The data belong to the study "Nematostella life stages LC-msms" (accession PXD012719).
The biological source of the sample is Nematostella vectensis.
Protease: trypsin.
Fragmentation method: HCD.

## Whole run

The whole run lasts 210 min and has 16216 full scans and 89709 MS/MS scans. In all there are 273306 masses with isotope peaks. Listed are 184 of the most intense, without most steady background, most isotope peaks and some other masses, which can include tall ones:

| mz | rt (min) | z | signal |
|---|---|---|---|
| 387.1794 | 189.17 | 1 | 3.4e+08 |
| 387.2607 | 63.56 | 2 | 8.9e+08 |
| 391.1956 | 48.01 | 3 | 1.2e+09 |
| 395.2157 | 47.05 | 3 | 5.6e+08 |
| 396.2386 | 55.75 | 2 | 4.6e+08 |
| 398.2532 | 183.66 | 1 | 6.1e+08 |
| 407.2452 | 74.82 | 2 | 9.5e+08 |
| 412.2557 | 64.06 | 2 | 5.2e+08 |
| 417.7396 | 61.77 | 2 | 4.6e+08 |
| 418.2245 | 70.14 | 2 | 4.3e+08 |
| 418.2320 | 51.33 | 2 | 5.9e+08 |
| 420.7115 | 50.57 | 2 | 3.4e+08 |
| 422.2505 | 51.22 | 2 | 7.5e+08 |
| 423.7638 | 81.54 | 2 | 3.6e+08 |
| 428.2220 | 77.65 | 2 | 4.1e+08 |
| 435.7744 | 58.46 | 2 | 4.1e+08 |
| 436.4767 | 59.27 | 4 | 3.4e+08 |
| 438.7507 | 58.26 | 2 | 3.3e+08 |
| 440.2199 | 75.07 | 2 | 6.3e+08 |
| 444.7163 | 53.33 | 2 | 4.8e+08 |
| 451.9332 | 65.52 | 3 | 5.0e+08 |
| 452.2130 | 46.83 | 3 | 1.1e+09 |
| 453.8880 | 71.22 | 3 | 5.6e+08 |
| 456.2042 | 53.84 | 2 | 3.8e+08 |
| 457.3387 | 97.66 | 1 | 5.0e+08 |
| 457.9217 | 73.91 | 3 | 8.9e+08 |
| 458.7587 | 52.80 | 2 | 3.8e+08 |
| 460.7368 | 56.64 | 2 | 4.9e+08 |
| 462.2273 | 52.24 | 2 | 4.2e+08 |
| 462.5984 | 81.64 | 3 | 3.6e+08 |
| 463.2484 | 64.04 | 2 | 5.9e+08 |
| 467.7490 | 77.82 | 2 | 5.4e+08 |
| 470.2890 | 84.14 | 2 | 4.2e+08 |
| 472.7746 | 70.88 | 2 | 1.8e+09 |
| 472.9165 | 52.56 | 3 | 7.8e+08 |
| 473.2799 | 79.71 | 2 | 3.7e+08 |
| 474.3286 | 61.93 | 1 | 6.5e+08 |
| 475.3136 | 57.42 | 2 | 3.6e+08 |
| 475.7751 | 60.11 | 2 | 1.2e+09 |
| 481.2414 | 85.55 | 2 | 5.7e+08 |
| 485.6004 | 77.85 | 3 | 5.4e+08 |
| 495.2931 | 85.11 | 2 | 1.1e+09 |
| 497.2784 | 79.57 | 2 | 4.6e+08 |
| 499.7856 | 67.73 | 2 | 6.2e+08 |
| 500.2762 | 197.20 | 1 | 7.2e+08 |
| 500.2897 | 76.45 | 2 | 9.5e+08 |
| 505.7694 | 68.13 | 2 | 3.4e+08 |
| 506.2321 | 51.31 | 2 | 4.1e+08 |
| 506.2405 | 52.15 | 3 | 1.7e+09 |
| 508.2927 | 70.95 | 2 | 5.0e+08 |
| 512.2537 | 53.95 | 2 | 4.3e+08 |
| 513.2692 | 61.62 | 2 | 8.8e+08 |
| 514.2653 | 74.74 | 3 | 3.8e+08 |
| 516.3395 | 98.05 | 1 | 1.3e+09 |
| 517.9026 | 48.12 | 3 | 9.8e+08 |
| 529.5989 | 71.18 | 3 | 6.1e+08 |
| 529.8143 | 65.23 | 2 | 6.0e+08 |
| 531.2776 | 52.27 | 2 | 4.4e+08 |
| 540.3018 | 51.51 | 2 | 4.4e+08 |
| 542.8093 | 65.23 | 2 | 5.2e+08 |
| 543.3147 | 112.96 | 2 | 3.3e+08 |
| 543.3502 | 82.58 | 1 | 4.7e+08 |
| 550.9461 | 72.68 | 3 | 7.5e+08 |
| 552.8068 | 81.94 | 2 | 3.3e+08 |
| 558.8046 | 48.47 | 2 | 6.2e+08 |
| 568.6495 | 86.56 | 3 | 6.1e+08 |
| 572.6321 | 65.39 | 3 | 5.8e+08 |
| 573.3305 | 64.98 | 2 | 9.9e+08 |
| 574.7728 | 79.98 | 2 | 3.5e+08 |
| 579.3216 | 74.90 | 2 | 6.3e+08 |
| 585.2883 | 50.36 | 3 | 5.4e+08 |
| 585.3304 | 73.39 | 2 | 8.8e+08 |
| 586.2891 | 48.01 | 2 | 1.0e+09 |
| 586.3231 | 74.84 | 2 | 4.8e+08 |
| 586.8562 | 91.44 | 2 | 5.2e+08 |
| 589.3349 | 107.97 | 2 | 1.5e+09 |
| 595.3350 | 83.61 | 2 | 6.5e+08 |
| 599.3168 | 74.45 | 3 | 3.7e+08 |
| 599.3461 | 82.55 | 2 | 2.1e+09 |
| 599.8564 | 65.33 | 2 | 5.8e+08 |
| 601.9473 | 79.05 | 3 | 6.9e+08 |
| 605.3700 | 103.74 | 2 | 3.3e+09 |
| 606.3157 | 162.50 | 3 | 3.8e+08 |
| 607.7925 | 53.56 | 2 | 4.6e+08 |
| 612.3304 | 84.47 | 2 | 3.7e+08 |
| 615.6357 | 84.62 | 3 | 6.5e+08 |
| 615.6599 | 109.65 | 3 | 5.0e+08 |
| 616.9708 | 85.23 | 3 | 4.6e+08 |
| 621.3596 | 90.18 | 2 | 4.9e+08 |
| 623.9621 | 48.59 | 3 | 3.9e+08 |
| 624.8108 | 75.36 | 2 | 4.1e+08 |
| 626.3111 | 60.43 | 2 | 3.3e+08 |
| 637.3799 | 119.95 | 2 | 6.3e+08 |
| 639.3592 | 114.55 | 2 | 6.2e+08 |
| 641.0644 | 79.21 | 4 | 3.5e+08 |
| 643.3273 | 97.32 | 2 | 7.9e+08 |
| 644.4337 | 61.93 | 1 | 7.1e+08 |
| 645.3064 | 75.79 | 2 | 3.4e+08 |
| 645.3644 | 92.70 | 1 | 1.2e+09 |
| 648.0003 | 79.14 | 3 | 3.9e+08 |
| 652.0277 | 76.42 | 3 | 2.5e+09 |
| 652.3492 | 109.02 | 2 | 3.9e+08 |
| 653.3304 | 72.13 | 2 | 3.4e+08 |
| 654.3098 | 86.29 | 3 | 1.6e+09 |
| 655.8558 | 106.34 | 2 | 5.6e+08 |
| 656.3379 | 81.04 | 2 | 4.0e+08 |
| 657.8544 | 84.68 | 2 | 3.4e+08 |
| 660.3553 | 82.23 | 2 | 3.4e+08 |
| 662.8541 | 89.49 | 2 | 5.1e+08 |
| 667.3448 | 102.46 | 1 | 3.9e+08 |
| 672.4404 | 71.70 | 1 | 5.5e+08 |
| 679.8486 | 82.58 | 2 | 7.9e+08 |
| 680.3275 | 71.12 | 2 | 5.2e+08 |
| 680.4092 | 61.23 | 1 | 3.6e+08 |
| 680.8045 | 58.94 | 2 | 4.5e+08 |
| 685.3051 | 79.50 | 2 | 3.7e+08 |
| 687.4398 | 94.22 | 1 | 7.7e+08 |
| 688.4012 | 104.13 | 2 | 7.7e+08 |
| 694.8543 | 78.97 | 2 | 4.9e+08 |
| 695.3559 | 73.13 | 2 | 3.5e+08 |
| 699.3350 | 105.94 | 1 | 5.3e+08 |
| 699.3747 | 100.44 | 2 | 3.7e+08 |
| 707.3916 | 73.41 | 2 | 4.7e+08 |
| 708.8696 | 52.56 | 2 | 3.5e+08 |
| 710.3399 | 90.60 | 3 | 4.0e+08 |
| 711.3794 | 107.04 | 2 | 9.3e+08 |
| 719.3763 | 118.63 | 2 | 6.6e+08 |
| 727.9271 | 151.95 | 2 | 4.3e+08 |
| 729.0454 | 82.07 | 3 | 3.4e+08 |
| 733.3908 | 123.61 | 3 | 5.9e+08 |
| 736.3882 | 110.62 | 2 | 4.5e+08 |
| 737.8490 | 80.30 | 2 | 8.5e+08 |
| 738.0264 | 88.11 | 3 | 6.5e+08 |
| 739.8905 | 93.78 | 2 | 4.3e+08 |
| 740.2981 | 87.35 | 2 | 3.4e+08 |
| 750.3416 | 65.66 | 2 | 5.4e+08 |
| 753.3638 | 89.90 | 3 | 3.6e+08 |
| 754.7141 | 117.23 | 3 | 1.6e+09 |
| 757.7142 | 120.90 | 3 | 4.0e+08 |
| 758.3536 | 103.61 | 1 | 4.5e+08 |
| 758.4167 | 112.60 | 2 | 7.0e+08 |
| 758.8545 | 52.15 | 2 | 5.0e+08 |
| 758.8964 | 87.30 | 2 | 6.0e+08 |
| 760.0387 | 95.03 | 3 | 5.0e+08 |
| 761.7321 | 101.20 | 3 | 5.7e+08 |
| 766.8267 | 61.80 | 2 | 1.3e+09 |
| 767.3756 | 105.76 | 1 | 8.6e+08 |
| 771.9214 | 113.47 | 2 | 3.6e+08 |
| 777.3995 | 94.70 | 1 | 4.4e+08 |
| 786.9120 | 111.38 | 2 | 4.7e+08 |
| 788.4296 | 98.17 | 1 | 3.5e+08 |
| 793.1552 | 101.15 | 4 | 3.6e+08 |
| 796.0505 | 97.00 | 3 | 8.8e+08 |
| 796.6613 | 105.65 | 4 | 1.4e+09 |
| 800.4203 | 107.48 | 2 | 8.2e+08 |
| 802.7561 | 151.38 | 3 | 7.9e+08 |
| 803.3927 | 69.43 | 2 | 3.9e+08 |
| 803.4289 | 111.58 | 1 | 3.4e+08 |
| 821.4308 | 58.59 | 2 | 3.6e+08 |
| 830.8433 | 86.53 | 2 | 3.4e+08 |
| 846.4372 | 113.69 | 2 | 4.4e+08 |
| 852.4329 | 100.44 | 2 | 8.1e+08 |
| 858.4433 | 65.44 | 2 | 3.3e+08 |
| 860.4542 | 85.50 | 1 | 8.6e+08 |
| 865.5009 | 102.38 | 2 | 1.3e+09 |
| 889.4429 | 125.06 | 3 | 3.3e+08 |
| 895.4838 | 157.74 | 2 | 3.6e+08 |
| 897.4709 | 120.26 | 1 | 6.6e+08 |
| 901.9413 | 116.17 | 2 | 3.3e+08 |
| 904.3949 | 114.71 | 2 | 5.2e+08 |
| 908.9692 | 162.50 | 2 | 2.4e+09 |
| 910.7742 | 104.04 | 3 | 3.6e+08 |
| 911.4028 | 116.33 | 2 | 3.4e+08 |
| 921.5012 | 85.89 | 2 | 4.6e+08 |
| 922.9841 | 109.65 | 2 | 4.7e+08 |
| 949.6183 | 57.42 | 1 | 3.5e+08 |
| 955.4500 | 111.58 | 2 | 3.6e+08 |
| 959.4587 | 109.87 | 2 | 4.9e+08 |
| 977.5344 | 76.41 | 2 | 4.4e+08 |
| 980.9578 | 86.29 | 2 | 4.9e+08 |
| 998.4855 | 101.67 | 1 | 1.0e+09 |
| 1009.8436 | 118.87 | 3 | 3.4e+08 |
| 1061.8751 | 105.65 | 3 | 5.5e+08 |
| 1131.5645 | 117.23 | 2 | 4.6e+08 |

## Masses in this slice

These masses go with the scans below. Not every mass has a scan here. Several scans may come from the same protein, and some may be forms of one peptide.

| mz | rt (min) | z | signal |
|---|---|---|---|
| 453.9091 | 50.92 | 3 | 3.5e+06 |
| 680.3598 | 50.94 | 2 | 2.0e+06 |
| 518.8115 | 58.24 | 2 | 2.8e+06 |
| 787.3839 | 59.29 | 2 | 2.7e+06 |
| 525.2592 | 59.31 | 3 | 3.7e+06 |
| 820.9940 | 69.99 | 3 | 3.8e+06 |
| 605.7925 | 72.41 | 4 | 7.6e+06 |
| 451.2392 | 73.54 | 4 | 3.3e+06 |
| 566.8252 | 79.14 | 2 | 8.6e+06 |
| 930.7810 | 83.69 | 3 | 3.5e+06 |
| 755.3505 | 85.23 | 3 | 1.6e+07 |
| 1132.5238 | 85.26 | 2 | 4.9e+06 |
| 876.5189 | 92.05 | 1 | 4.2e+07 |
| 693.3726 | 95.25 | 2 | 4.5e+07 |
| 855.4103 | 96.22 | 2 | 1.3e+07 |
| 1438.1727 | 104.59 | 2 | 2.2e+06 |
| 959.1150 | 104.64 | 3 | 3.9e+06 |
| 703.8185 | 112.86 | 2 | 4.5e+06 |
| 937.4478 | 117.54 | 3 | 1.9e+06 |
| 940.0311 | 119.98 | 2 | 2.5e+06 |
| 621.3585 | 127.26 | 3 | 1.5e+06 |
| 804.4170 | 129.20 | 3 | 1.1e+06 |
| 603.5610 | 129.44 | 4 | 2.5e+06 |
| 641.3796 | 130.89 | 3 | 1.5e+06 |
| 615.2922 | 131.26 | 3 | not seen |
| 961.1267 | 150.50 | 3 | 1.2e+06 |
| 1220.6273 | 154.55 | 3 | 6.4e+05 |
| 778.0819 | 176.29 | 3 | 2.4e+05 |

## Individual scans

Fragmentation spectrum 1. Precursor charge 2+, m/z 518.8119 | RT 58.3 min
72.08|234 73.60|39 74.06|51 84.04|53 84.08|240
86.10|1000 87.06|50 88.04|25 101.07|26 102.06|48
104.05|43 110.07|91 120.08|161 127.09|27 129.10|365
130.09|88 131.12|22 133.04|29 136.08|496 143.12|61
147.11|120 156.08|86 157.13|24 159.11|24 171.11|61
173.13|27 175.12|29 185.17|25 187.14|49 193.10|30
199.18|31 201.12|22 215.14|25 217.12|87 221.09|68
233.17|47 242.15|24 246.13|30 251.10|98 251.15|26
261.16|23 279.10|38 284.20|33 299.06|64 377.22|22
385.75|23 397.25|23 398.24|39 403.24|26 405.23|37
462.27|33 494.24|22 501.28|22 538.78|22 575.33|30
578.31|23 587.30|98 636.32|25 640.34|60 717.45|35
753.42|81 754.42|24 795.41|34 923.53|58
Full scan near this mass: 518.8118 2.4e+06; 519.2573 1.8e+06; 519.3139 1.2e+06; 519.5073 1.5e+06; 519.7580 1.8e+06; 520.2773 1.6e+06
Peak identities: 84.04 = Imm-E-H2O, 84.08 = Imm-K-NH3, 86.10 = Imm-L/I, 87.06 = Imm-N, 102.06 = Imm-E, 110.07 = Imm-H, 129.10 = y1-H2O, 130.09 = y1-NH3, 143.12 = a2, 147.11 = y1, 171.11 = b2, 284.20 = b3, 377.22 = y6^2+, 397.25 = y3, 398.24 = internal GILN, 462.27 = y8^2+, 494.24 = internal LNEH, 640.34 = y5, 753.42 = y6, 923.53 = y8
Ranked matches: {"IGILNEHLK": "99%"}
Source protein: Dynein light intermediate chain (NEMVEDRAFT_v1g40628, A7RRH9)

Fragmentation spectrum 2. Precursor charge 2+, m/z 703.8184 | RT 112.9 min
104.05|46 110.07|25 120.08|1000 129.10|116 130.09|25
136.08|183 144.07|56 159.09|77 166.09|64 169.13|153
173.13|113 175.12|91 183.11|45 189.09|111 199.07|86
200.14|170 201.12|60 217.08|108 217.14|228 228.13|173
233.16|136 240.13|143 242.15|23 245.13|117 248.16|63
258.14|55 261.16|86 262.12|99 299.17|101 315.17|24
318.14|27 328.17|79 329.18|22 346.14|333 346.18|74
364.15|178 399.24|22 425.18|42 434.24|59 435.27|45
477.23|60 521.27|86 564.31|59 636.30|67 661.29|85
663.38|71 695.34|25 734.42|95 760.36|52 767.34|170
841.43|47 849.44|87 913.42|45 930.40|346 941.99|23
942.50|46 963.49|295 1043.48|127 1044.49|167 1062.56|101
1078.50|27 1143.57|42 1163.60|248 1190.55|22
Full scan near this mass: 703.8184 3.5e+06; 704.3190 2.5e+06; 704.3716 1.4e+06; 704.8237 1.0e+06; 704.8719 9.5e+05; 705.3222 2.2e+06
Peak identities: 104.05 = Imm-M, 120.08 = Imm-F, 129.10 = y1-H2O, 130.09 = y1-NH3, 136.08 = Imm-Y, 159.09 = Imm-W, 189.09 = a2, 199.07 = b2-H2O, 217.08 = b2, 233.16 = internal FL-CO, 248.16 = y2, 261.16 = internal FL, 346.14 = b3-H2O, 364.15 = b3, 434.24 = y3, 477.23 = b4, 521.27 = y4, 636.30 = y5, 767.34 = y6, 930.40 = y7, 1043.48 = y8, 1190.55 = y9
Ranked matches: {"DTFLYMDSWTK": "99%"}
Source protein: Beta-galactosidase (NEMVEDRAFT_v1g161675, A7RQV8)

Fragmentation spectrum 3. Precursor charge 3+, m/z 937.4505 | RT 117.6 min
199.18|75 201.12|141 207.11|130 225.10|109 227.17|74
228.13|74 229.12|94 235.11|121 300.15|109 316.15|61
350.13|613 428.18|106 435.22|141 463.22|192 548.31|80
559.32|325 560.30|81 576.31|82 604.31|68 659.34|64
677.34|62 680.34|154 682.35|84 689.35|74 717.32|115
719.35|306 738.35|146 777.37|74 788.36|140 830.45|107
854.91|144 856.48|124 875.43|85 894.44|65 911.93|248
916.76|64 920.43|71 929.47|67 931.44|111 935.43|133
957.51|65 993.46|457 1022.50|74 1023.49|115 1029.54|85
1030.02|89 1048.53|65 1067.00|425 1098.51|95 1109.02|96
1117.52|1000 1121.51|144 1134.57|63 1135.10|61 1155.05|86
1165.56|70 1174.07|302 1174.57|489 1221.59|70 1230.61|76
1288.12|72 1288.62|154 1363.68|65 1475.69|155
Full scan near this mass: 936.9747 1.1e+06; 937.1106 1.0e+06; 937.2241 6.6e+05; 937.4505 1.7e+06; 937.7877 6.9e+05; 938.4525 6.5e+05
Peak identities: 199.18 = internal LL-CO, 201.12 = internal IS, 207.11 = a2, 227.17 = internal LL, 228.13 = y4-NH3^2+, 229.12 = internal DL, 235.11 = b2, 300.15 = internal ADL, 316.15 = internal VDT, 350.13 = b3, 435.22 = a4, 463.22 = b4, 548.31 = a5, 559.32 = y5, 576.31 = b5, 604.31 = y10^2+, 659.34 = b6-H2O, 677.34 = b6, 719.35 = y12^2+, 830.45 = y7, 854.91 = y15^2+, 911.93 = y16^2+, 931.44 = parent-NH3^3+, 993.46 = y17^2+, 1067.00 = y18^2+, 1109.02 = y19-NH3^2+, 1117.52 = y19^2+, 1165.56 = y20-NH3^2+, 1174.07 = y20^2+, 1174.57 = y20^2+ isotope, 1221.59 = y21-H2O^2+, 1230.61 = y21^2+, 1288.12 = y22^2+, 1288.62 = y22^2+ isotope
Ranked matches: {"YADLLTFYNGVDTEVYDRDSPISR as its M+1 isotope": "99%"}
Source protein: ZP domain-containing protein (NEMVEDRAFT_v1g204836, A7S0C9)

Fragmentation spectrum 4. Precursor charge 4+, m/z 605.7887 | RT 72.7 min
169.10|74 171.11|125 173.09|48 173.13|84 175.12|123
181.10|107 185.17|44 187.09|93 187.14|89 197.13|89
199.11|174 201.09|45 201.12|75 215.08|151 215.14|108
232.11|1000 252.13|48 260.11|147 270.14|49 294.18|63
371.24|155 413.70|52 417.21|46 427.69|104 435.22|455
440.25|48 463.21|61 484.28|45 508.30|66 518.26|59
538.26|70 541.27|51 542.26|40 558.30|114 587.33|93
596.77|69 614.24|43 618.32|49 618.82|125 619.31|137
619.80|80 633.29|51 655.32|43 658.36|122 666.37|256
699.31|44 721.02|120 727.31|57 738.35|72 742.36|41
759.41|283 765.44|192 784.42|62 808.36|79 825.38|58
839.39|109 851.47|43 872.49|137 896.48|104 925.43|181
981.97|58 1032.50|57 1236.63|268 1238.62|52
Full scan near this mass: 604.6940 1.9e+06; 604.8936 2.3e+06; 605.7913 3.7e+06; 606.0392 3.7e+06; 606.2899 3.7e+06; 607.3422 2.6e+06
Peak identities: 175.12 = y1, 232.11 = a2, 260.11 = b2, 371.24 = y3, 508.30 = y4, 618.82 = y11^2+, 666.37 = y6, 721.02 = y20^3+, 765.44 = y7, 896.48 = y8, 925.43 = y17^2+, 981.97 = y18^2+, 1032.50 = y19^2+, 1236.63 = y11
Ranked matches: {"C(+57.02)VPTLSC(+57.02)GTHAPGWMVGTHPVR": "99%"}
Source protein: UMOD/GP2/OIT3-like D8C domain-containing protein (NEMVEDRAFT_v1g147667, A7T6B6)

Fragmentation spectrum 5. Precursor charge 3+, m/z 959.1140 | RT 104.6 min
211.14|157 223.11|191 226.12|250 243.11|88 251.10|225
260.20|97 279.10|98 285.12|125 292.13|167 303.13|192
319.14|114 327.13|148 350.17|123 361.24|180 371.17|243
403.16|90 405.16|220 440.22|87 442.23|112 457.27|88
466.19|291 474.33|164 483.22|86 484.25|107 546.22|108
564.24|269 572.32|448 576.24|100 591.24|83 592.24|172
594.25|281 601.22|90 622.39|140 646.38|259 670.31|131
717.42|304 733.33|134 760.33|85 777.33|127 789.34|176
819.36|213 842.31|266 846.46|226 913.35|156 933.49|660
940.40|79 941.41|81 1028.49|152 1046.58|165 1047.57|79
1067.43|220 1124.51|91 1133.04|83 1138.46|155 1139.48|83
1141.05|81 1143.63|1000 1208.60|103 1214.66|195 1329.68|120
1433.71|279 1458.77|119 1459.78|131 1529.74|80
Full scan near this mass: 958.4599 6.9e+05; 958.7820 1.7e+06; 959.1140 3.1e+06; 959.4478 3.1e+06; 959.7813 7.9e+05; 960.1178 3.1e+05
Peak identities: 211.14 = internal PL, 223.11 = internal SY-CO, 226.12 = internal QP, 251.10 = internal SY, 260.20 = y2, 279.10 = internal YD, 285.12 = b3-H2O, 292.13 = internal QY, 303.13 = b3, 361.24 = y3, 466.19 = b4, 474.33 = y4, 572.32 = y11^2+, 576.24 = b5-H2O, 594.25 = b5, 646.38 = y6, 717.42 = y7, 819.36 = b7, 846.46 = y8, 933.49 = y9, 1028.49 = y19^2+, 1046.58 = y10, 1141.05 = y21^2+, 1143.63 = y11, 1214.66 = y12, 1329.68 = y13
Ranked matches: {"SSQYQPQPTSYDYDAPLSEAGDITLK as its M+1 isotope": "99%"}
Source protein: Beta-galactosidase (NEMVEDRAFT_v1g161675, A7RQV8)

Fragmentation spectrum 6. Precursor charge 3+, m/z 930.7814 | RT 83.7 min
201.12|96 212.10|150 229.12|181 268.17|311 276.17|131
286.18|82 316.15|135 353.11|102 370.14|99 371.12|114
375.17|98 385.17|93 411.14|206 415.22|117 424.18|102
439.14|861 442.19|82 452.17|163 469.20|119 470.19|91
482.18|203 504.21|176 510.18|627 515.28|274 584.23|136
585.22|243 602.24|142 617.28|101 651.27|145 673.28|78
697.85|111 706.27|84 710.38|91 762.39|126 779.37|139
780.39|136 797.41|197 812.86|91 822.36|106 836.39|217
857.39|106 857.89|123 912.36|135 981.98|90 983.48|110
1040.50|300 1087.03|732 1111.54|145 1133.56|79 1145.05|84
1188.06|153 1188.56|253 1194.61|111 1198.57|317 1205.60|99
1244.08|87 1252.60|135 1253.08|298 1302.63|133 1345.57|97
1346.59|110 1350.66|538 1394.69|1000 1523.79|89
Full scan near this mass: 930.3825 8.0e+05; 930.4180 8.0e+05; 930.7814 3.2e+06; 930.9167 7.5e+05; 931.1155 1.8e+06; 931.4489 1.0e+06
Peak identities: none made
Ranked matches: no reliable match

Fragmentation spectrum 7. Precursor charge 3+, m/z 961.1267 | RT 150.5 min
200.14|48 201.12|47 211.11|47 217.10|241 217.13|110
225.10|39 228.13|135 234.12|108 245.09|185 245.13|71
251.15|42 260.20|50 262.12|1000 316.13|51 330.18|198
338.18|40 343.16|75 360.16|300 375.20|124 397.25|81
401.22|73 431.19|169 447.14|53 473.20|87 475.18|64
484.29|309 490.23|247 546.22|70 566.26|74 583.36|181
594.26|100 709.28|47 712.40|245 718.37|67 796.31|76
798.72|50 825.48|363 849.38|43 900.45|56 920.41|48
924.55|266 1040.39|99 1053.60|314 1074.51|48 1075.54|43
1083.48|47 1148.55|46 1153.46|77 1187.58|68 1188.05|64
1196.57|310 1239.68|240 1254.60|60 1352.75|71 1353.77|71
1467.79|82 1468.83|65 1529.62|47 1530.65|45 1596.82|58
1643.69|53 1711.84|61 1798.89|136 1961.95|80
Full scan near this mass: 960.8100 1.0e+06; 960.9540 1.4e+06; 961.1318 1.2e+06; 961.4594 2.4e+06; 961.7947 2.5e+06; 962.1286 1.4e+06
Peak identities: 200.14 = internal NL-CO, 217.13 = internal PF-CO, 225.10 = internal SH, 228.13 = internal NL, 234.12 = a2, 245.09 = b2-NH3, 245.13 = internal PF, 251.15 = internal HL, 260.20 = y2, 262.12 = b2, 316.13 = internal WE, 338.18 = internal SHL, 343.16 = internal NLD, 360.16 = internal DPF, 375.20 = b3, 397.25 = y3, 431.19 = internal PFDA, 447.14 = internal SDED, 473.20 = b4-NH3, 475.18 = internal DPFD, 484.29 = y4, 490.23 = b4, 583.36 = y5, 594.26 = internal PFDAY, 712.40 = y6, 825.48 = y7, 849.38 = b7, 920.41 = b8, 924.55 = y8, 1053.60 = y9, 1074.51 = y18^2+, 1083.48 = b9, 1188.05 = y20-NH3^2+, 1196.57 = y20^2+, 1239.68 = y10, 1352.75 = y11, 1467.79 = y12, 1529.62 = b13, 1596.82 = y13, 1798.89 = y15, 1961.95 = y16
Ranked matches: {"FNLDPFDAYSDEDLWEVLEVSHLK": "99%"}
Source protein: ABC-type glutathione-S-conjugate transporter (NEMVEDRAFT_v1g190171, A7SII0)

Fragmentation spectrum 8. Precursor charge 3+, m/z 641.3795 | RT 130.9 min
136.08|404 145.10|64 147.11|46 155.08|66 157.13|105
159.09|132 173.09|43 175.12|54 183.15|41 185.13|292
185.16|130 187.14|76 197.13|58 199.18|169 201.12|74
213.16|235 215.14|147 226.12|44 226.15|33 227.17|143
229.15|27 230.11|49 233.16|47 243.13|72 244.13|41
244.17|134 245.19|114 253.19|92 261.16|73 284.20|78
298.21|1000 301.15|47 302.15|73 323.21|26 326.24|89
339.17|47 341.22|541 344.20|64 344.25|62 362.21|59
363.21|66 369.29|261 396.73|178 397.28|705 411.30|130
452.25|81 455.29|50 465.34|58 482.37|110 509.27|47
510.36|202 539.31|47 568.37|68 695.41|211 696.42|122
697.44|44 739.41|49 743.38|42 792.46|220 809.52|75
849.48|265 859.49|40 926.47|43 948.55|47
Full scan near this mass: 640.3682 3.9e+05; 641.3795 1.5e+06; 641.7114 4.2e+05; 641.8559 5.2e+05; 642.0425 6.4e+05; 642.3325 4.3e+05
Peak identities: 136.08 = Imm-Y, 147.11 = y1, 199.18 = a2, 226.15 = y2-H2O, 227.17 = b2, 244.17 = y2, 284.20 = internal VIA, 323.21 = y3-H2O, 339.17 = internal GPPS, 341.22 = y3, 396.73 = y8^2+, 452.25 = internal PPSGL, 455.29 = internal LLEV, 568.37 = b5, 695.41 = y7, 792.46 = y8, 849.48 = y9, 948.55 = y10
Ranked matches: {"LLLEVIAGYVGPPSGLPPK as its M+2 isotope": "99%"}
Source protein: Beta-galactosidase (NEMVEDRAFT_v1g161675, A7RQV8)

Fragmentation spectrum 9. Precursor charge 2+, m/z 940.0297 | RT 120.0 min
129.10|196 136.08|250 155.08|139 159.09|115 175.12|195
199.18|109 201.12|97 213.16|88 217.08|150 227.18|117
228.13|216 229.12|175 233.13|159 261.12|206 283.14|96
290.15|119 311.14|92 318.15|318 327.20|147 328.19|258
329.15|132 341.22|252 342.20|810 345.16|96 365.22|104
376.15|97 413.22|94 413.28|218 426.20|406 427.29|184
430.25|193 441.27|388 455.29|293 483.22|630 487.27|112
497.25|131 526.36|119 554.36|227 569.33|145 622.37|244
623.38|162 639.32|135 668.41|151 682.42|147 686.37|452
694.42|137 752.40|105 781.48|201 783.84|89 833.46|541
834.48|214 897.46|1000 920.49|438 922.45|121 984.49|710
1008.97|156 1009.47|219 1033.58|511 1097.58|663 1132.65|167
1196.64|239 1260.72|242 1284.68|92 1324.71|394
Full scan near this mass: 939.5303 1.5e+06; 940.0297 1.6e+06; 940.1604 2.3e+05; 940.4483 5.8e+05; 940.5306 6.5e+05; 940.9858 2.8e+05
Peak identities: 175.12 = y1, 199.18 = a2, 227.18 = b2, 327.20 = internal VQV, 328.19 = internal DLV, 341.22 = internal LVQ, 342.20 = b3, 427.29 = a4, 441.27 = internal LDLV, 455.29 = b4, 526.36 = a5, 554.36 = b5, 622.37 = y6-CH4SO, 682.42 = b6, 686.37 = y6, 781.48 = b7, 833.46 = y8-CH4SO, 897.46 = y8, 920.49 = y9-CH4SO, 984.49 = y9, 1033.58 = y10-CH4SO, 1097.58 = y10, 1132.65 = y11-CH4SO, 1196.64 = y11, 1324.71 = y12
Ranked matches: {"LLDLVQVLSPNPPVM(+15.99)AR as its M+1 isotope": "85%", "LLDLVQVLSPNP(+15.99)PVMAR as its M+1 isotope": "5%", "LLDLVQVLSPNPP(+15.99)VMAR as its M+1 isotope": "5%"}
Source protein: Beta-galactosidase (NEMVEDRAFT_v1g161675, A7RQV8)

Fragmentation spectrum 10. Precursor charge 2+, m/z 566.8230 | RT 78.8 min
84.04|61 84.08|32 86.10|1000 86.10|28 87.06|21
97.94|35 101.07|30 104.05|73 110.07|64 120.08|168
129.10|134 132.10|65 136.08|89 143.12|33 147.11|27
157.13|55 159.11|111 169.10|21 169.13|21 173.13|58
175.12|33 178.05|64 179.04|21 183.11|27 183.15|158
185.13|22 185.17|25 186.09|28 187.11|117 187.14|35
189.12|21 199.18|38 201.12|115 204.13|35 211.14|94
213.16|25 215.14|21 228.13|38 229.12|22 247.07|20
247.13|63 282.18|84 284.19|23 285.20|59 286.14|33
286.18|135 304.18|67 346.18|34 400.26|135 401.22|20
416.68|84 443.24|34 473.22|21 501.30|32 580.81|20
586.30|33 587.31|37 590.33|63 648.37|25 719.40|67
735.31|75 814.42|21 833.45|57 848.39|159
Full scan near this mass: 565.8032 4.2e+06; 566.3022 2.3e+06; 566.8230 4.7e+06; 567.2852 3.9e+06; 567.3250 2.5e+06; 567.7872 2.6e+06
Peak identities: 84.08 = Imm-K-NH3, 86.10 = Imm-L/I, 87.06 = Imm-N, 120.08 = Imm-F, 129.10 = y1-H2O, 147.11 = y1, 159.11 = a2, 169.10 = b2-H2O, 173.13 = internal SL-CO, 183.11 = internal SL-H2O, 186.09 = internal NA, 187.11 = b2, 201.12 = internal SL, 204.13 = y2, 228.13 = internal LN, 282.18 = b3-H2O, 286.18 = y3-NH3, 346.18 = internal FTP, 400.26 = y4, 501.30 = y5, 648.37 = y6, 833.45 = y8
Ranked matches: {"VSLNAFTPVGK": "99%"}
Source protein: ZP domain-containing protein (NEMVEDRAFT_v1g204836, A7S0C9)

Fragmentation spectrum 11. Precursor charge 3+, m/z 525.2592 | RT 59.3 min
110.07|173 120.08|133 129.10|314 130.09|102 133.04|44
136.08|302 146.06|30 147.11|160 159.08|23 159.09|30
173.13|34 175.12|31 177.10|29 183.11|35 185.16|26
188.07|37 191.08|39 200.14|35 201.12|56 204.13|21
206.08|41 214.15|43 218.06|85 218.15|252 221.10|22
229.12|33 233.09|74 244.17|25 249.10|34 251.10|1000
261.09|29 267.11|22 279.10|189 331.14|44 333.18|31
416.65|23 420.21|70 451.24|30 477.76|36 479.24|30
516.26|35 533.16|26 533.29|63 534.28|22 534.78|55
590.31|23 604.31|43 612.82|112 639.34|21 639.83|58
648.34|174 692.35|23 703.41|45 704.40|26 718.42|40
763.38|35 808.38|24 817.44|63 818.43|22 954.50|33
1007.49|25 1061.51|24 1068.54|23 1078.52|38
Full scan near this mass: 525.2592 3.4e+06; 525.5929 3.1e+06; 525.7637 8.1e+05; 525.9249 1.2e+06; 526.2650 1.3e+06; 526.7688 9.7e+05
Peak identities: 110.07 = Imm-H, 129.10 = y1-H2O, 130.09 = y1-NH3, 136.08 = Imm-Y, 147.11 = y1, 200.14 = y2-H2O, 201.12 = y2-NH3, 218.15 = y2, 251.10 = a2, 261.09 = b2-H2O, 279.10 = b2, 333.18 = y3, 420.21 = y4, 477.76 = y9^2+, 533.29 = y5, 534.78 = y10^2+, 604.31 = y12-NH3^2+, 612.82 = y12^2+, 639.34 = y13-H2O^2+, 639.83 = y13-NH3^2+, 648.34 = y13^2+, 817.44 = y8, 954.50 = y9, 1068.54 = y10
Ranked matches: {"DYAGVNHNGILSDAK": "99%"}
Source protein: Group XV phospholipase A2 (NEMVEDRAFT_v1g192479, A7SQQ2)

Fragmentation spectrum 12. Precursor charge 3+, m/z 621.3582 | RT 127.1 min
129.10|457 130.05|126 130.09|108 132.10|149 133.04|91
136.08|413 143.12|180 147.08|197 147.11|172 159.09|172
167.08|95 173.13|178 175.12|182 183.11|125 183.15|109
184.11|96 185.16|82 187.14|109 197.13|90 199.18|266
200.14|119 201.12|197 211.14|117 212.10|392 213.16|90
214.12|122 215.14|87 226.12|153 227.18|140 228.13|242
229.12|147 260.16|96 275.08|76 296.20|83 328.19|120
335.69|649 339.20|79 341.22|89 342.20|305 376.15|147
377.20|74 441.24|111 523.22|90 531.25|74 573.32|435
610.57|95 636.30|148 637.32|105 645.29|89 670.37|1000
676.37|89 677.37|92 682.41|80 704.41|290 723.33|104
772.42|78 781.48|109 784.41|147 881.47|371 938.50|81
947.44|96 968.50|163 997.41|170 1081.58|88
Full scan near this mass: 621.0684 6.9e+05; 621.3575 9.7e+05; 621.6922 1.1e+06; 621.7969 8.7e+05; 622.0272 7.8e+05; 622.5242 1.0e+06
Peak identities: 175.12 = y1, 199.18 = a2, 227.18 = b2, 328.19 = internal DLV, 335.69 = y6^2+, 341.22 = internal LVQ, 342.20 = b3, 377.20 = y3, 441.24 = y8^2+, 573.32 = y5, 670.37 = y6, 682.41 = b6, 781.48 = b7, 784.41 = y7, 881.47 = y8, 968.50 = y9, 1081.58 = y10
Ranked matches: {"LLDLVQVLSPNPPVMAR": "99%"}
Source protein: Beta-galactosidase (NEMVEDRAFT_v1g161675, A7RQV8)

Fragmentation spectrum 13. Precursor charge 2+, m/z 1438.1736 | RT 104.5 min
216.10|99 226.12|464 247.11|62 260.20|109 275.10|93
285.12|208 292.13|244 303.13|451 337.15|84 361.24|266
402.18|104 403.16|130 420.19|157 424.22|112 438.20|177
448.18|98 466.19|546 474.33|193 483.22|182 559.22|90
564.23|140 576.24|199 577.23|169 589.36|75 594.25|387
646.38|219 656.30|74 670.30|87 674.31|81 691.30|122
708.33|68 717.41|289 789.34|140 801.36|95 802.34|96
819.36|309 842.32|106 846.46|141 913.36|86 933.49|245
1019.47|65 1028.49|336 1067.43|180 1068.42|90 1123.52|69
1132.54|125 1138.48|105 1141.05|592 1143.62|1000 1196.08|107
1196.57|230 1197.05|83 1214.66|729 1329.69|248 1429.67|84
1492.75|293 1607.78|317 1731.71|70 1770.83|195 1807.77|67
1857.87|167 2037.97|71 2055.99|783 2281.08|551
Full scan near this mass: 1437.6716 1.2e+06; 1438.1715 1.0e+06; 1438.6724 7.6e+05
Peak identities: 216.10 = internal SQ, 226.12 = internal QP, 260.20 = y2, 285.12 = b3-H2O, 292.13 = internal QY, 303.13 = b3, 361.24 = y3, 420.19 = internal QYQ, 424.22 = internal PQPT, 438.20 = a4, 448.18 = b4-H2O, 466.19 = b4, 474.33 = y4, 564.23 = internal PTSYD, 576.24 = b5-H2O, 577.23 = b5-NH3, 589.36 = y5, 594.25 = b5, 646.38 = y6, 691.30 = b6, 717.41 = y7, 801.36 = b7-H2O, 802.34 = b7-NH3, 819.36 = b7, 846.46 = y8, 933.49 = y9, 1028.49 = y19^2+, 1132.54 = y21-NH3^2+, 1141.05 = y21^2+, 1143.62 = y11, 1196.08 = y22-H2O^2+, 1196.57 = y22-NH3^2+, 1214.66 = y12, 1329.69 = y13, 1492.75 = y14, 1607.78 = y15, 1731.71 = b15, 1770.83 = y16, 1857.87 = y17, 2037.97 = y19-H2O, 2055.99 = y19, 2281.08 = y21
Ranked matches: {"SSQYQPQPTSYDYDAPLSEAGDITLK as its M+1 isotope": "99%"}
Source protein: Beta-galactosidase (NEMVEDRAFT_v1g161675, A7RQV8)

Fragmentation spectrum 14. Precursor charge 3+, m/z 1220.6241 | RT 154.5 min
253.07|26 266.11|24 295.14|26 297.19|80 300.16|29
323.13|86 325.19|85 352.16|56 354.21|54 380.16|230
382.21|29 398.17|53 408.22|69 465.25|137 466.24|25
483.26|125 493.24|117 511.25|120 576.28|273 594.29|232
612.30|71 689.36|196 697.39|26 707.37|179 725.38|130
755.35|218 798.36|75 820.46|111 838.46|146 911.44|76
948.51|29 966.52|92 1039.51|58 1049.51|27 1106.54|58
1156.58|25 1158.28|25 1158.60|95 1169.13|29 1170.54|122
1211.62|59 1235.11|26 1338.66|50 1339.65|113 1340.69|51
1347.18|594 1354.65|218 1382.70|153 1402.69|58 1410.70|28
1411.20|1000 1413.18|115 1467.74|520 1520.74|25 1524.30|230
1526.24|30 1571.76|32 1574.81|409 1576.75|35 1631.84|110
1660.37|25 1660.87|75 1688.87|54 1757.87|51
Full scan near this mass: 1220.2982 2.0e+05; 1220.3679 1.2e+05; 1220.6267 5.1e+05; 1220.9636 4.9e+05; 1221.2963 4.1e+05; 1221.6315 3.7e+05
Peak identities: 266.11 = b3-H2O, 300.16 = internal LDA, 323.13 = b4-H2O, 325.19 = internal PGGI, 380.16 = b5-H2O, 398.17 = b5, 483.26 = a6, 493.24 = b6-H2O, 511.25 = b6, 594.29 = b7-H2O, 612.30 = b7, 697.39 = a8, 707.37 = b8-H2O, 725.38 = b8, 798.36 = y6, 820.46 = b9-H2O, 838.46 = b9, 911.44 = y7, 948.51 = b11-H2O, 966.52 = b11, 1039.51 = y8, 1049.51 = y17^2+, 1170.54 = y9, 1338.66 = y23-NH3^2+, 1347.18 = y23^2+, 1354.65 = y11, 1382.70 = y24^2+, 1402.69 = y25-NH3^2+, 1411.20 = y25^2+, 1467.74 = y26^2+, 1524.30 = y27^2+, 1574.81 = y28^2+
Ranked matches: {"EGPGGITLIGAPQGTVLTREELDAIMQIYNSMQR as its M+1 isotope": "90%"}
Source protein: Fibrillar collagen NC1 domain-containing protein (NEMVEDRAFT_v1g240903, A7RV65)

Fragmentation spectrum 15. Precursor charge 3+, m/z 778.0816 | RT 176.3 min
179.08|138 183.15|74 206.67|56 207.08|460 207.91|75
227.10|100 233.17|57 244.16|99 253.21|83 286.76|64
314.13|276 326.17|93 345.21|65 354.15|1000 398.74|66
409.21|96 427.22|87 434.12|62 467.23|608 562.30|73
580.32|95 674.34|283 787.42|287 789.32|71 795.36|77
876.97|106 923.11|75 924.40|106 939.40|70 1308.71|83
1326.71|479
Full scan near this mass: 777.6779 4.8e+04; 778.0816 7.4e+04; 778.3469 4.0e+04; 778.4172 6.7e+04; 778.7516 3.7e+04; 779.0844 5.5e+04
Peak identities: 179.08 = a1, 207.08 = b1, 227.10 = internal PE, 244.16 = y2, 314.13 = internal PES, 345.21 = y3, 354.15 = b2, 427.22 = internal LPES, 467.23 = b3, 562.30 = b4-H2O, 580.32 = b4, 674.34 = y6, 787.42 = y7, 876.97 = y16^2+, 1308.71 = y12-H2O, 1326.71 = y12
Ranked matches: {"(+43.01)-YFILPESLPLDTLLVDDTPK": "40%"}
Source protein: Small nuclear ribonucleoprotein Sm D1 (NEMVEDRAFT_v1g223956, A7T8X0), if the peptide is right

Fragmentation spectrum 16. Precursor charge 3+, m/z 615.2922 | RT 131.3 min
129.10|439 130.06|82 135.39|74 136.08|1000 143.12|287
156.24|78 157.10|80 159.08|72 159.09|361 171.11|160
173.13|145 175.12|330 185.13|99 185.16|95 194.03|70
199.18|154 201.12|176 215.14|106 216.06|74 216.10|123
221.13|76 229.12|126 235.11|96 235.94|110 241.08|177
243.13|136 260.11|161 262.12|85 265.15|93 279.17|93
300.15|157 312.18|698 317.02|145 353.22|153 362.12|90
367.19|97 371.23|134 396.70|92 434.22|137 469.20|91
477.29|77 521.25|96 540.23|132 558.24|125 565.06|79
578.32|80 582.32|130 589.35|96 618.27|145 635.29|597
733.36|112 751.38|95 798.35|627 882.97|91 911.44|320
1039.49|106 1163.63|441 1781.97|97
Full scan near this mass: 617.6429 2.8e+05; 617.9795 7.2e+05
Peak identities: 136.08 = Imm-Y, 175.12 = y1, 241.08 = b2-H2O, 300.15 = internal LDA, 434.22 = y3, 469.20 = b4-H2O, 521.25 = y4, 540.23 = b5-H2O, 558.24 = b5, 618.27 = y5-NH3, 635.29 = y5, 798.35 = y6, 911.44 = y7, 1039.49 = y8
Ranked matches: {"EELDAIMQIYNSMQR as its M+3 isotope": "99%"}
Source protein: Fibrillar collagen NC1 domain-containing protein (NEMVEDRAFT_v1g240903, A7RV65)

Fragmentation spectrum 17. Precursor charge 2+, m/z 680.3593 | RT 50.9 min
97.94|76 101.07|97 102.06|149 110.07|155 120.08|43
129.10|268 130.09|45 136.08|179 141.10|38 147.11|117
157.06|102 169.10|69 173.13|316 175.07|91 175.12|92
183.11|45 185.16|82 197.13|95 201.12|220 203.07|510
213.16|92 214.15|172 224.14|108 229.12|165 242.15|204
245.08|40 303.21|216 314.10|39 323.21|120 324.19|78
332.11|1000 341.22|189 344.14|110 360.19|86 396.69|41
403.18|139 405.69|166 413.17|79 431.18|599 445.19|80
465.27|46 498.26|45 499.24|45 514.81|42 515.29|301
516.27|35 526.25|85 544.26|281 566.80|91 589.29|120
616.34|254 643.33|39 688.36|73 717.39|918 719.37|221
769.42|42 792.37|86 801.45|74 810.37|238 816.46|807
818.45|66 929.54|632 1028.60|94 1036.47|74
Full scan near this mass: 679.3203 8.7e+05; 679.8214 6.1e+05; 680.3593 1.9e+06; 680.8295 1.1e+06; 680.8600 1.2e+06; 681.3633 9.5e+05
Peak identities: 102.06 = Imm-E, 129.10 = y1-H2O, 130.09 = y1-NH3, 147.11 = y1, 173.13 = internal VT-CO, 175.07 = a2, 183.11 = internal VT-H2O, 185.16 = internal VL-CO, 201.12 = internal VT, 203.07 = b2, 213.16 = internal VL, 229.12 = internal EV, 245.08 = internal DE, 303.21 = y2, 314.10 = b3-H2O, 332.11 = b3, 344.14 = internal DEV, 403.18 = a4, 413.17 = b4-H2O, 431.18 = b4, 465.27 = y8^2+, 514.81 = y9^2+, 515.29 = y4, 526.25 = b5-H2O, 544.26 = b5, 616.34 = y5, 643.33 = b6, 717.39 = y6, 816.46 = y7, 929.54 = y8, 1028.60 = y9
Ranked matches: {"SDEVLVTTPDRK": "99%"}
Source protein: Group XV phospholipase A2 (NEMVEDRAFT_v1g192479, A7SQQ2)

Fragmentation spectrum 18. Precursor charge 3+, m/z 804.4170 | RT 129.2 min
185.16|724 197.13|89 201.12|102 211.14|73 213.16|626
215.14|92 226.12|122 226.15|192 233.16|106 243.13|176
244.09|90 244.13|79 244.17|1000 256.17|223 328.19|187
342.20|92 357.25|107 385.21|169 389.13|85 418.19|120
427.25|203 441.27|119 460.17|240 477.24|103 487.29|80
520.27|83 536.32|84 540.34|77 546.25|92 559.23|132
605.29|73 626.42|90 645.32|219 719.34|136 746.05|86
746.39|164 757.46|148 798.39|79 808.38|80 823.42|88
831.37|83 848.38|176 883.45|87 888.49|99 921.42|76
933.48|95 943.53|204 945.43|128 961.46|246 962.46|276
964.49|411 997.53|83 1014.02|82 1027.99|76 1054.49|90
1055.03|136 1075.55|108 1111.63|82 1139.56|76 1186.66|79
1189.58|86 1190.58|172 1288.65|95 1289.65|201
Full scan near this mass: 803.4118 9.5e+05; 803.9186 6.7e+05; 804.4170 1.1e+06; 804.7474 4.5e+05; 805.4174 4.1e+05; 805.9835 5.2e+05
Peak identities: 226.15 = y2-H2O, 244.17 = y2, 357.25 = y3, 418.19 = b4, 536.32 = y9^2+, 546.25 = b5, 626.42 = y6, 645.32 = b6, 746.05 = y19^3+, 746.39 = y19^3+ isotope, 757.46 = y7, 798.39 = parent-NH3^3+, 808.38 = b7, 883.45 = y15^2+, 943.53 = y8, 1186.66 = y10
Ranked matches: {"SSKDQVYMDAVDKWMGVLLPK as its M+1 isotope": "90%"}
Source protein: Beta-galactosidase (NEMVEDRAFT_v1g161675, A7RQV8)

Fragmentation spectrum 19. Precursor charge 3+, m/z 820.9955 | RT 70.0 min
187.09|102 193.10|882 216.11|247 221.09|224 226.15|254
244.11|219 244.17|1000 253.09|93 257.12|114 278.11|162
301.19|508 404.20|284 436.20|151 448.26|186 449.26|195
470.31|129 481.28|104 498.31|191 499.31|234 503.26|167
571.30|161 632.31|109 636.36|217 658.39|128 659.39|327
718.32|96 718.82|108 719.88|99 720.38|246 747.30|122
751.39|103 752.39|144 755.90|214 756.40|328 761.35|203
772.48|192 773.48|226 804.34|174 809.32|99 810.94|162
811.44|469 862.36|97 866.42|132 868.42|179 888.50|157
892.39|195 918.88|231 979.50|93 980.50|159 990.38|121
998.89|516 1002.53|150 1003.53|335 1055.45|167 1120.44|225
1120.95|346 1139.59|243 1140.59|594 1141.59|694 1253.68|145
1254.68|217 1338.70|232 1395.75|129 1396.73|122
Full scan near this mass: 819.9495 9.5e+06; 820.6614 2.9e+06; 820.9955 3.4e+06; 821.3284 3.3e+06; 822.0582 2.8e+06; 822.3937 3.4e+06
Peak identities: none made
Ranked matches: none found

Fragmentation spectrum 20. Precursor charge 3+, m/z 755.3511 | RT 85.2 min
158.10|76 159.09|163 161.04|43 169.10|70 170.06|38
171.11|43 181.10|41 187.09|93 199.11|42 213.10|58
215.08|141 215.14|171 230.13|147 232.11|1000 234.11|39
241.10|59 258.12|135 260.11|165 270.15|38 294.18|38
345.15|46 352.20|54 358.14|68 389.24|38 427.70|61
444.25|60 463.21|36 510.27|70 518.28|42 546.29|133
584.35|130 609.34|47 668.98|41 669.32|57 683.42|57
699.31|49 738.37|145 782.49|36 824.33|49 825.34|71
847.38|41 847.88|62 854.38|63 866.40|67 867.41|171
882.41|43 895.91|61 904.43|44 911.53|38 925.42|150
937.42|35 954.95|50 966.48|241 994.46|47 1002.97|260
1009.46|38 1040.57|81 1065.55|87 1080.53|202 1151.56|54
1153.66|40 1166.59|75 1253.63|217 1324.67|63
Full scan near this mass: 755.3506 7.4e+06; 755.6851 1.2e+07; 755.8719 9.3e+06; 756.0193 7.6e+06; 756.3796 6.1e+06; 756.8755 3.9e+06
Compared with scan 4, the neutral mass is about 156.09 Da lighter. The peaks in common include that scan's b2. Shifted by that mass: that scan's y3 to 215.14 (y2 here), y4 to 352.20 (y3 here), y6 to 510.27 (y5 here), y7 to 609.34 (y6 here), y11 to 1080.53 (y10 here).
Peak identities: 159.09 = Imm-W, 215.14 = y2, 232.11 = a2, 260.11 = b2, 352.20 = y3, 510.27 = y5, 609.34 = y6, 668.98 = y19^3+, 669.32 = y19^3+ isotope, 847.38 = y16^2+, 847.88 = y16^2+ isotope, 1002.97 = y19^2+, 1080.53 = y10, 1151.56 = y11
Ranked matches: {"C(+57.02)VPTLSC(+57.02)GTHAPGWMVGTHPV": "90%"}
Source protein: UMOD/GP2/OIT3-like D8C domain-containing protein (NEMVEDRAFT_v1g147667, A7T6B6)

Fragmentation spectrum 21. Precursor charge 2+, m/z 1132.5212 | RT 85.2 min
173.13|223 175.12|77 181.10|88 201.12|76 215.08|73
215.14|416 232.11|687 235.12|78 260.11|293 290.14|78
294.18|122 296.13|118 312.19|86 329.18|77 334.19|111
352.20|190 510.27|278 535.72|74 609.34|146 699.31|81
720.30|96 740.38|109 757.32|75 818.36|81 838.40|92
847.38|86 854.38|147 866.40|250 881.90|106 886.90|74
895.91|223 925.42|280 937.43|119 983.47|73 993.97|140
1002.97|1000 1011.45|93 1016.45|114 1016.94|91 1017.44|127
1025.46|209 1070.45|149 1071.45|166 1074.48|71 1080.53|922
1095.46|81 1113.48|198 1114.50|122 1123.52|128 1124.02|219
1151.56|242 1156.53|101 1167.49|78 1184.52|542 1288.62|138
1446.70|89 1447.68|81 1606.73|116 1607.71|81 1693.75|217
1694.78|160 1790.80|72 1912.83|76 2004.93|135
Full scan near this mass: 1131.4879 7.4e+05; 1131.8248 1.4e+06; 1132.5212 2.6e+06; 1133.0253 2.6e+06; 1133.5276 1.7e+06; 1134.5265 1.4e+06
The same neutral mass as scan 20, at another charge and at about the same time. The peaks in common include scan 20's y2, y3, y5, y6, y10, y11, y16^2+ and y19^2+.
Peak identities: 173.13 = internal LS-CO, 201.12 = internal LS, 215.14 = y2, 232.11 = a2, 235.12 = internal HP, 260.11 = b2, 294.18 = internal PTL-H2O, 296.13 = internal GTH, 312.19 = internal PTL, 334.19 = y3-H2O, 352.20 = y3, 510.27 = y5, 609.34 = y6, 740.38 = y7, 818.36 = b7, 847.38 = y16^2+, 983.47 = y9, 993.97 = y19-H2O^2+, 1002.97 = y19^2+, 1016.45 = b19-H2O^2+, 1025.46 = b19^2+, 1080.53 = y10, 1095.46 = b10-H2O, 1113.48 = b10, 1123.52 = parent-H2O^2+, 1124.02 = parent-NH3^2+, 1151.56 = y11, 1184.52 = b11, 1288.62 = y12, 1446.70 = y14, 1606.73 = y15, 1693.75 = y16, 1912.83 = b18, 2004.93 = y19
Ranked matches: {"C(+57.02)VPTLSC(+57.02)GTHAPGWMVGTHPV": "99%"}
Source protein: UMOD/GP2/OIT3-like D8C domain-containing protein (NEMVEDRAFT_v1g147667, A7T6B6)

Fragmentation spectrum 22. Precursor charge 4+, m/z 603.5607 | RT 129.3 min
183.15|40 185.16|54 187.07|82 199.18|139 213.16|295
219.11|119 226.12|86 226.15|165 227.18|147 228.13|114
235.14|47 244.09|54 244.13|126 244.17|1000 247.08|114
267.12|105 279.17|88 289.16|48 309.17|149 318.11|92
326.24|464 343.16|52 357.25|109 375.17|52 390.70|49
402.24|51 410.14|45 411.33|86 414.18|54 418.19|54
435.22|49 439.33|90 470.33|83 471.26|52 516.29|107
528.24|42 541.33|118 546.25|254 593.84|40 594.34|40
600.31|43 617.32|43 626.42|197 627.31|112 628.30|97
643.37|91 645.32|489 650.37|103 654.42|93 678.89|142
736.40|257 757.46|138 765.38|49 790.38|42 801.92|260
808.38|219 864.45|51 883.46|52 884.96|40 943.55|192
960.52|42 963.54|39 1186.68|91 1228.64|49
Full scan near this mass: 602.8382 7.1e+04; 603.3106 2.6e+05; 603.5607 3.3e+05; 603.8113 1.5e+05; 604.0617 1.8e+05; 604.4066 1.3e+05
Peak identities: 185.16 = internal VL-CO, 187.07 = internal DA, 199.18 = internal LL-CO, 213.16 = internal VL, 226.15 = y2-H2O, 227.18 = internal LL, 228.13 = internal QV, 244.09 = internal DQ, 244.13 = internal KD, 244.17 = y2, 247.08 = internal MD, 318.11 = internal MDA, 326.24 = internal VLL, 343.16 = internal DQV, 357.25 = y3, 410.14 = internal YMD, 418.19 = b4, 470.33 = y4, 471.26 = internal KDQV, 528.24 = b5-H2O, 546.25 = b5, 593.84 = y10^2+, 594.34 = y10^2+ isotope, 617.32 = a6, 626.42 = y6, 627.31 = b6-H2O, 628.30 = b6-NH3, 643.37 = y11^2+, 645.32 = b6, 678.89 = y12^2+, 736.40 = y13^2+, 757.46 = y7, 790.38 = b7-H2O, 801.92 = y14^2+, 808.38 = b7, 883.46 = y15^2+, 943.55 = y8, 1186.68 = y10
Ranked matches: {"SSKDQVYMDAVDKWMGVLLPK as its M+1 isotope": "99%"}
Source protein: Beta-galactosidase (NEMVEDRAFT_v1g161675, A7RQV8)

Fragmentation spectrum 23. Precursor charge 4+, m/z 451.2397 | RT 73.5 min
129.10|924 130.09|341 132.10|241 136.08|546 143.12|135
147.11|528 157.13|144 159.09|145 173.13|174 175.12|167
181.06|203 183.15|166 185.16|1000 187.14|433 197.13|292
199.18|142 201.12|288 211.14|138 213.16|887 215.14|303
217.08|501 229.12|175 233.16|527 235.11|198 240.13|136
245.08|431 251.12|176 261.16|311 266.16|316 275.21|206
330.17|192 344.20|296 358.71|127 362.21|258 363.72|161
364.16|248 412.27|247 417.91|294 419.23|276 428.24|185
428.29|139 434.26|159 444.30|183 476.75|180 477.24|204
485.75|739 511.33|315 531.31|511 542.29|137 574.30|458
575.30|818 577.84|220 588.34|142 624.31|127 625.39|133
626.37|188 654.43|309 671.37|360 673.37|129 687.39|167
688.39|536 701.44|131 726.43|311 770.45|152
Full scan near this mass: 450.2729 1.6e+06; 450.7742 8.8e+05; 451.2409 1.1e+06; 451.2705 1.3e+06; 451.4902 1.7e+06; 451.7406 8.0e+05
Peak identities: 129.10 = y1-H2O, 130.09 = y1-NH3, 147.11 = y1, 233.16 = a2, 261.16 = b2, 275.21 = y2, 330.17 = internal TLD, 344.20 = b3-H2O, 362.21 = b3, 363.72 = y6^2+, 412.27 = y3, 419.23 = y7-H2O^2+, 428.24 = y7^2+, 476.75 = y8-H2O^2+, 477.24 = y8-H2O^2+ isotope, 485.75 = y8^2+, 542.29 = y9^2+, 726.43 = y6
Ranked matches: {"FLTLDELDETNVHKK": "99%"}
Source protein: ABC-type glutathione-S-conjugate transporter (NEMVEDRAFT_v1g190171, A7SII0)

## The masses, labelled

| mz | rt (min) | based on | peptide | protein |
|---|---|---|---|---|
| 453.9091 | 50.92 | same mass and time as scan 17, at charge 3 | SDEVLVTTPDRK | Group XV phospholipase A2 (A7SQQ2) |
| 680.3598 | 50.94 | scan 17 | SDEVLVTTPDRK | Group XV phospholipase A2 (A7SQQ2) |
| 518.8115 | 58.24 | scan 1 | IGILNEHLK | Dynein light intermediate chain (A7RRH9) |
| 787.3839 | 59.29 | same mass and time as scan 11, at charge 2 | DYAGVNHNGILSDAK | Group XV phospholipase A2 (A7SQQ2) |
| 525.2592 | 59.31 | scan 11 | DYAGVNHNGILSDAK | Group XV phospholipase A2 (A7SQQ2) |
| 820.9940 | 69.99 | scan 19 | no label | - |
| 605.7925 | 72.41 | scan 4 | C(+57.02)VPTLSC(+57.02)GTHAPGWMVGTHPVR | UMOD/GP2/OIT3-like D8C domain-containing protein (A7T6B6) |
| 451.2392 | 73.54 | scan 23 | FLTLDELDETNVHKK | ABC-type glutathione-S-conjugate transporter (A7SII0) |
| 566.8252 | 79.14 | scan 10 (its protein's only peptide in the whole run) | VSLNAFTPVGK | ZP domain-containing protein (A7S0C9) (rests on one peptide) |
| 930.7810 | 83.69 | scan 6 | no label | - |
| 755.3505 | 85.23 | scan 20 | C(+57.02)VPTLSC(+57.02)GTHAPGWMVGTHPV | UMOD/GP2/OIT3-like D8C domain-containing protein (A7T6B6) |
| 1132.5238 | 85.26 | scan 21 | C(+57.02)VPTLSC(+57.02)GTHAPGWMVGTHPV | UMOD/GP2/OIT3-like D8C domain-containing protein (A7T6B6) |
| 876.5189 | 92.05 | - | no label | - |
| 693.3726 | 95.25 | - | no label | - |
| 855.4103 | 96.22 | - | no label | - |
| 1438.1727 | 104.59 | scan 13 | SSQYQPQPTSYDYDAPLSEAGDITLK as its M+1 isotope | Beta-galactosidase (A7RQV8) |
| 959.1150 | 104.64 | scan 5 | SSQYQPQPTSYDYDAPLSEAGDITLK as its M+1 isotope | Beta-galactosidase (A7RQV8) |
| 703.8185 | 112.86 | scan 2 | DTFLYMDSWTK | Beta-galactosidase (A7RQV8) |
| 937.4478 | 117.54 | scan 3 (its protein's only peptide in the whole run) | YADLLTFYNGVDTEVYDRDSPISR as its M+1 isotope | ZP domain-containing protein (A7S0C9) (rests on one peptide) |
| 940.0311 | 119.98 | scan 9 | LLDLVQVLSPNPPVM(+15.99)AR as its M+1 isotope (site uncertain) | Beta-galactosidase (A7RQV8) |
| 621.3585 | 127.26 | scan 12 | LLDLVQVLSPNPPVMAR | Beta-galactosidase (A7RQV8) |
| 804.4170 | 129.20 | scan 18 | SSKDQVYMDAVDKWMGVLLPK as its M+1 isotope | Beta-galactosidase (A7RQV8) |
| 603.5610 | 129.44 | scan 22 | SSKDQVYMDAVDKWMGVLLPK as its M+1 isotope | Beta-galactosidase (A7RQV8) |
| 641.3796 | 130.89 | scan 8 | LLLEVIAGYVGPPSGLPPK as its M+2 isotope | Beta-galactosidase (A7RQV8) |
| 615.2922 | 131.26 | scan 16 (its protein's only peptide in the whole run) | EELDAIMQIYNSMQR as its M+3 isotope | Fibrillar collagen NC1 domain-containing protein (A7RV65) (rests on one peptide) |
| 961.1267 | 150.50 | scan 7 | FNLDPFDAYSDEDLWEVLEVSHLK | ABC-type glutathione-S-conjugate transporter (A7SII0) |
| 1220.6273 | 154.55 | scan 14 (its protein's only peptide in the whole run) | EGPGGITLIGAPQGTVLTREELDAIMQIYNSMQR as its M+1 isotope | Fibrillar collagen NC1 domain-containing protein (A7RV65) (rests on one peptide) |
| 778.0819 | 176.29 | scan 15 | (+43.01)-YFILPESLPLDTLLVDDTPK (only a guess) | Small nuclear ribonucleoprotein Sm D1 (A7T8X0), if the peptide is right |

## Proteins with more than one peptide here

- Scans 2, 5, 8, 9, 12, 13, 18 and 22: 5 peptides of Beta-galactosidase (NEMVEDRAFT_v1g161675, A7RQV8). These scans cover residues 144-164, 317-342, 345-363, 381-397 and 551-561 of its 675 residues.
- Scans 3 and 10: 2 peptides of ZP domain-containing protein (NEMVEDRAFT_v1g204836, A7S0C9). These scans cover residues 54-77 and 95-105 of its 336 residues.
- Scans 4, 20 and 21: 2 peptides of UMOD/GP2/OIT3-like D8C domain-containing protein (NEMVEDRAFT_v1g147667, A7T6B6). These scans cover residues 5-26 of its 69 residues.
- Scans 7 and 23: 2 peptides of ABC-type glutathione-S-conjugate transporter (NEMVEDRAFT_v1g190171, A7SII0). These scans cover residues 307-321 and 1077-1100 of its 1222 residues.
- Scans 11 and 17: 2 peptides of Group XV phospholipase A2 (NEMVEDRAFT_v1g192479, A7SQQ2). These scans cover residues 273-284 and 385-399 of its 410 residues.
- Scans 14 and 16: 2 peptides of Fibrillar collagen NC1 domain-containing protein (NEMVEDRAFT_v1g240903, A7RV65). These scans cover residues 96-129 of its 1514 residues.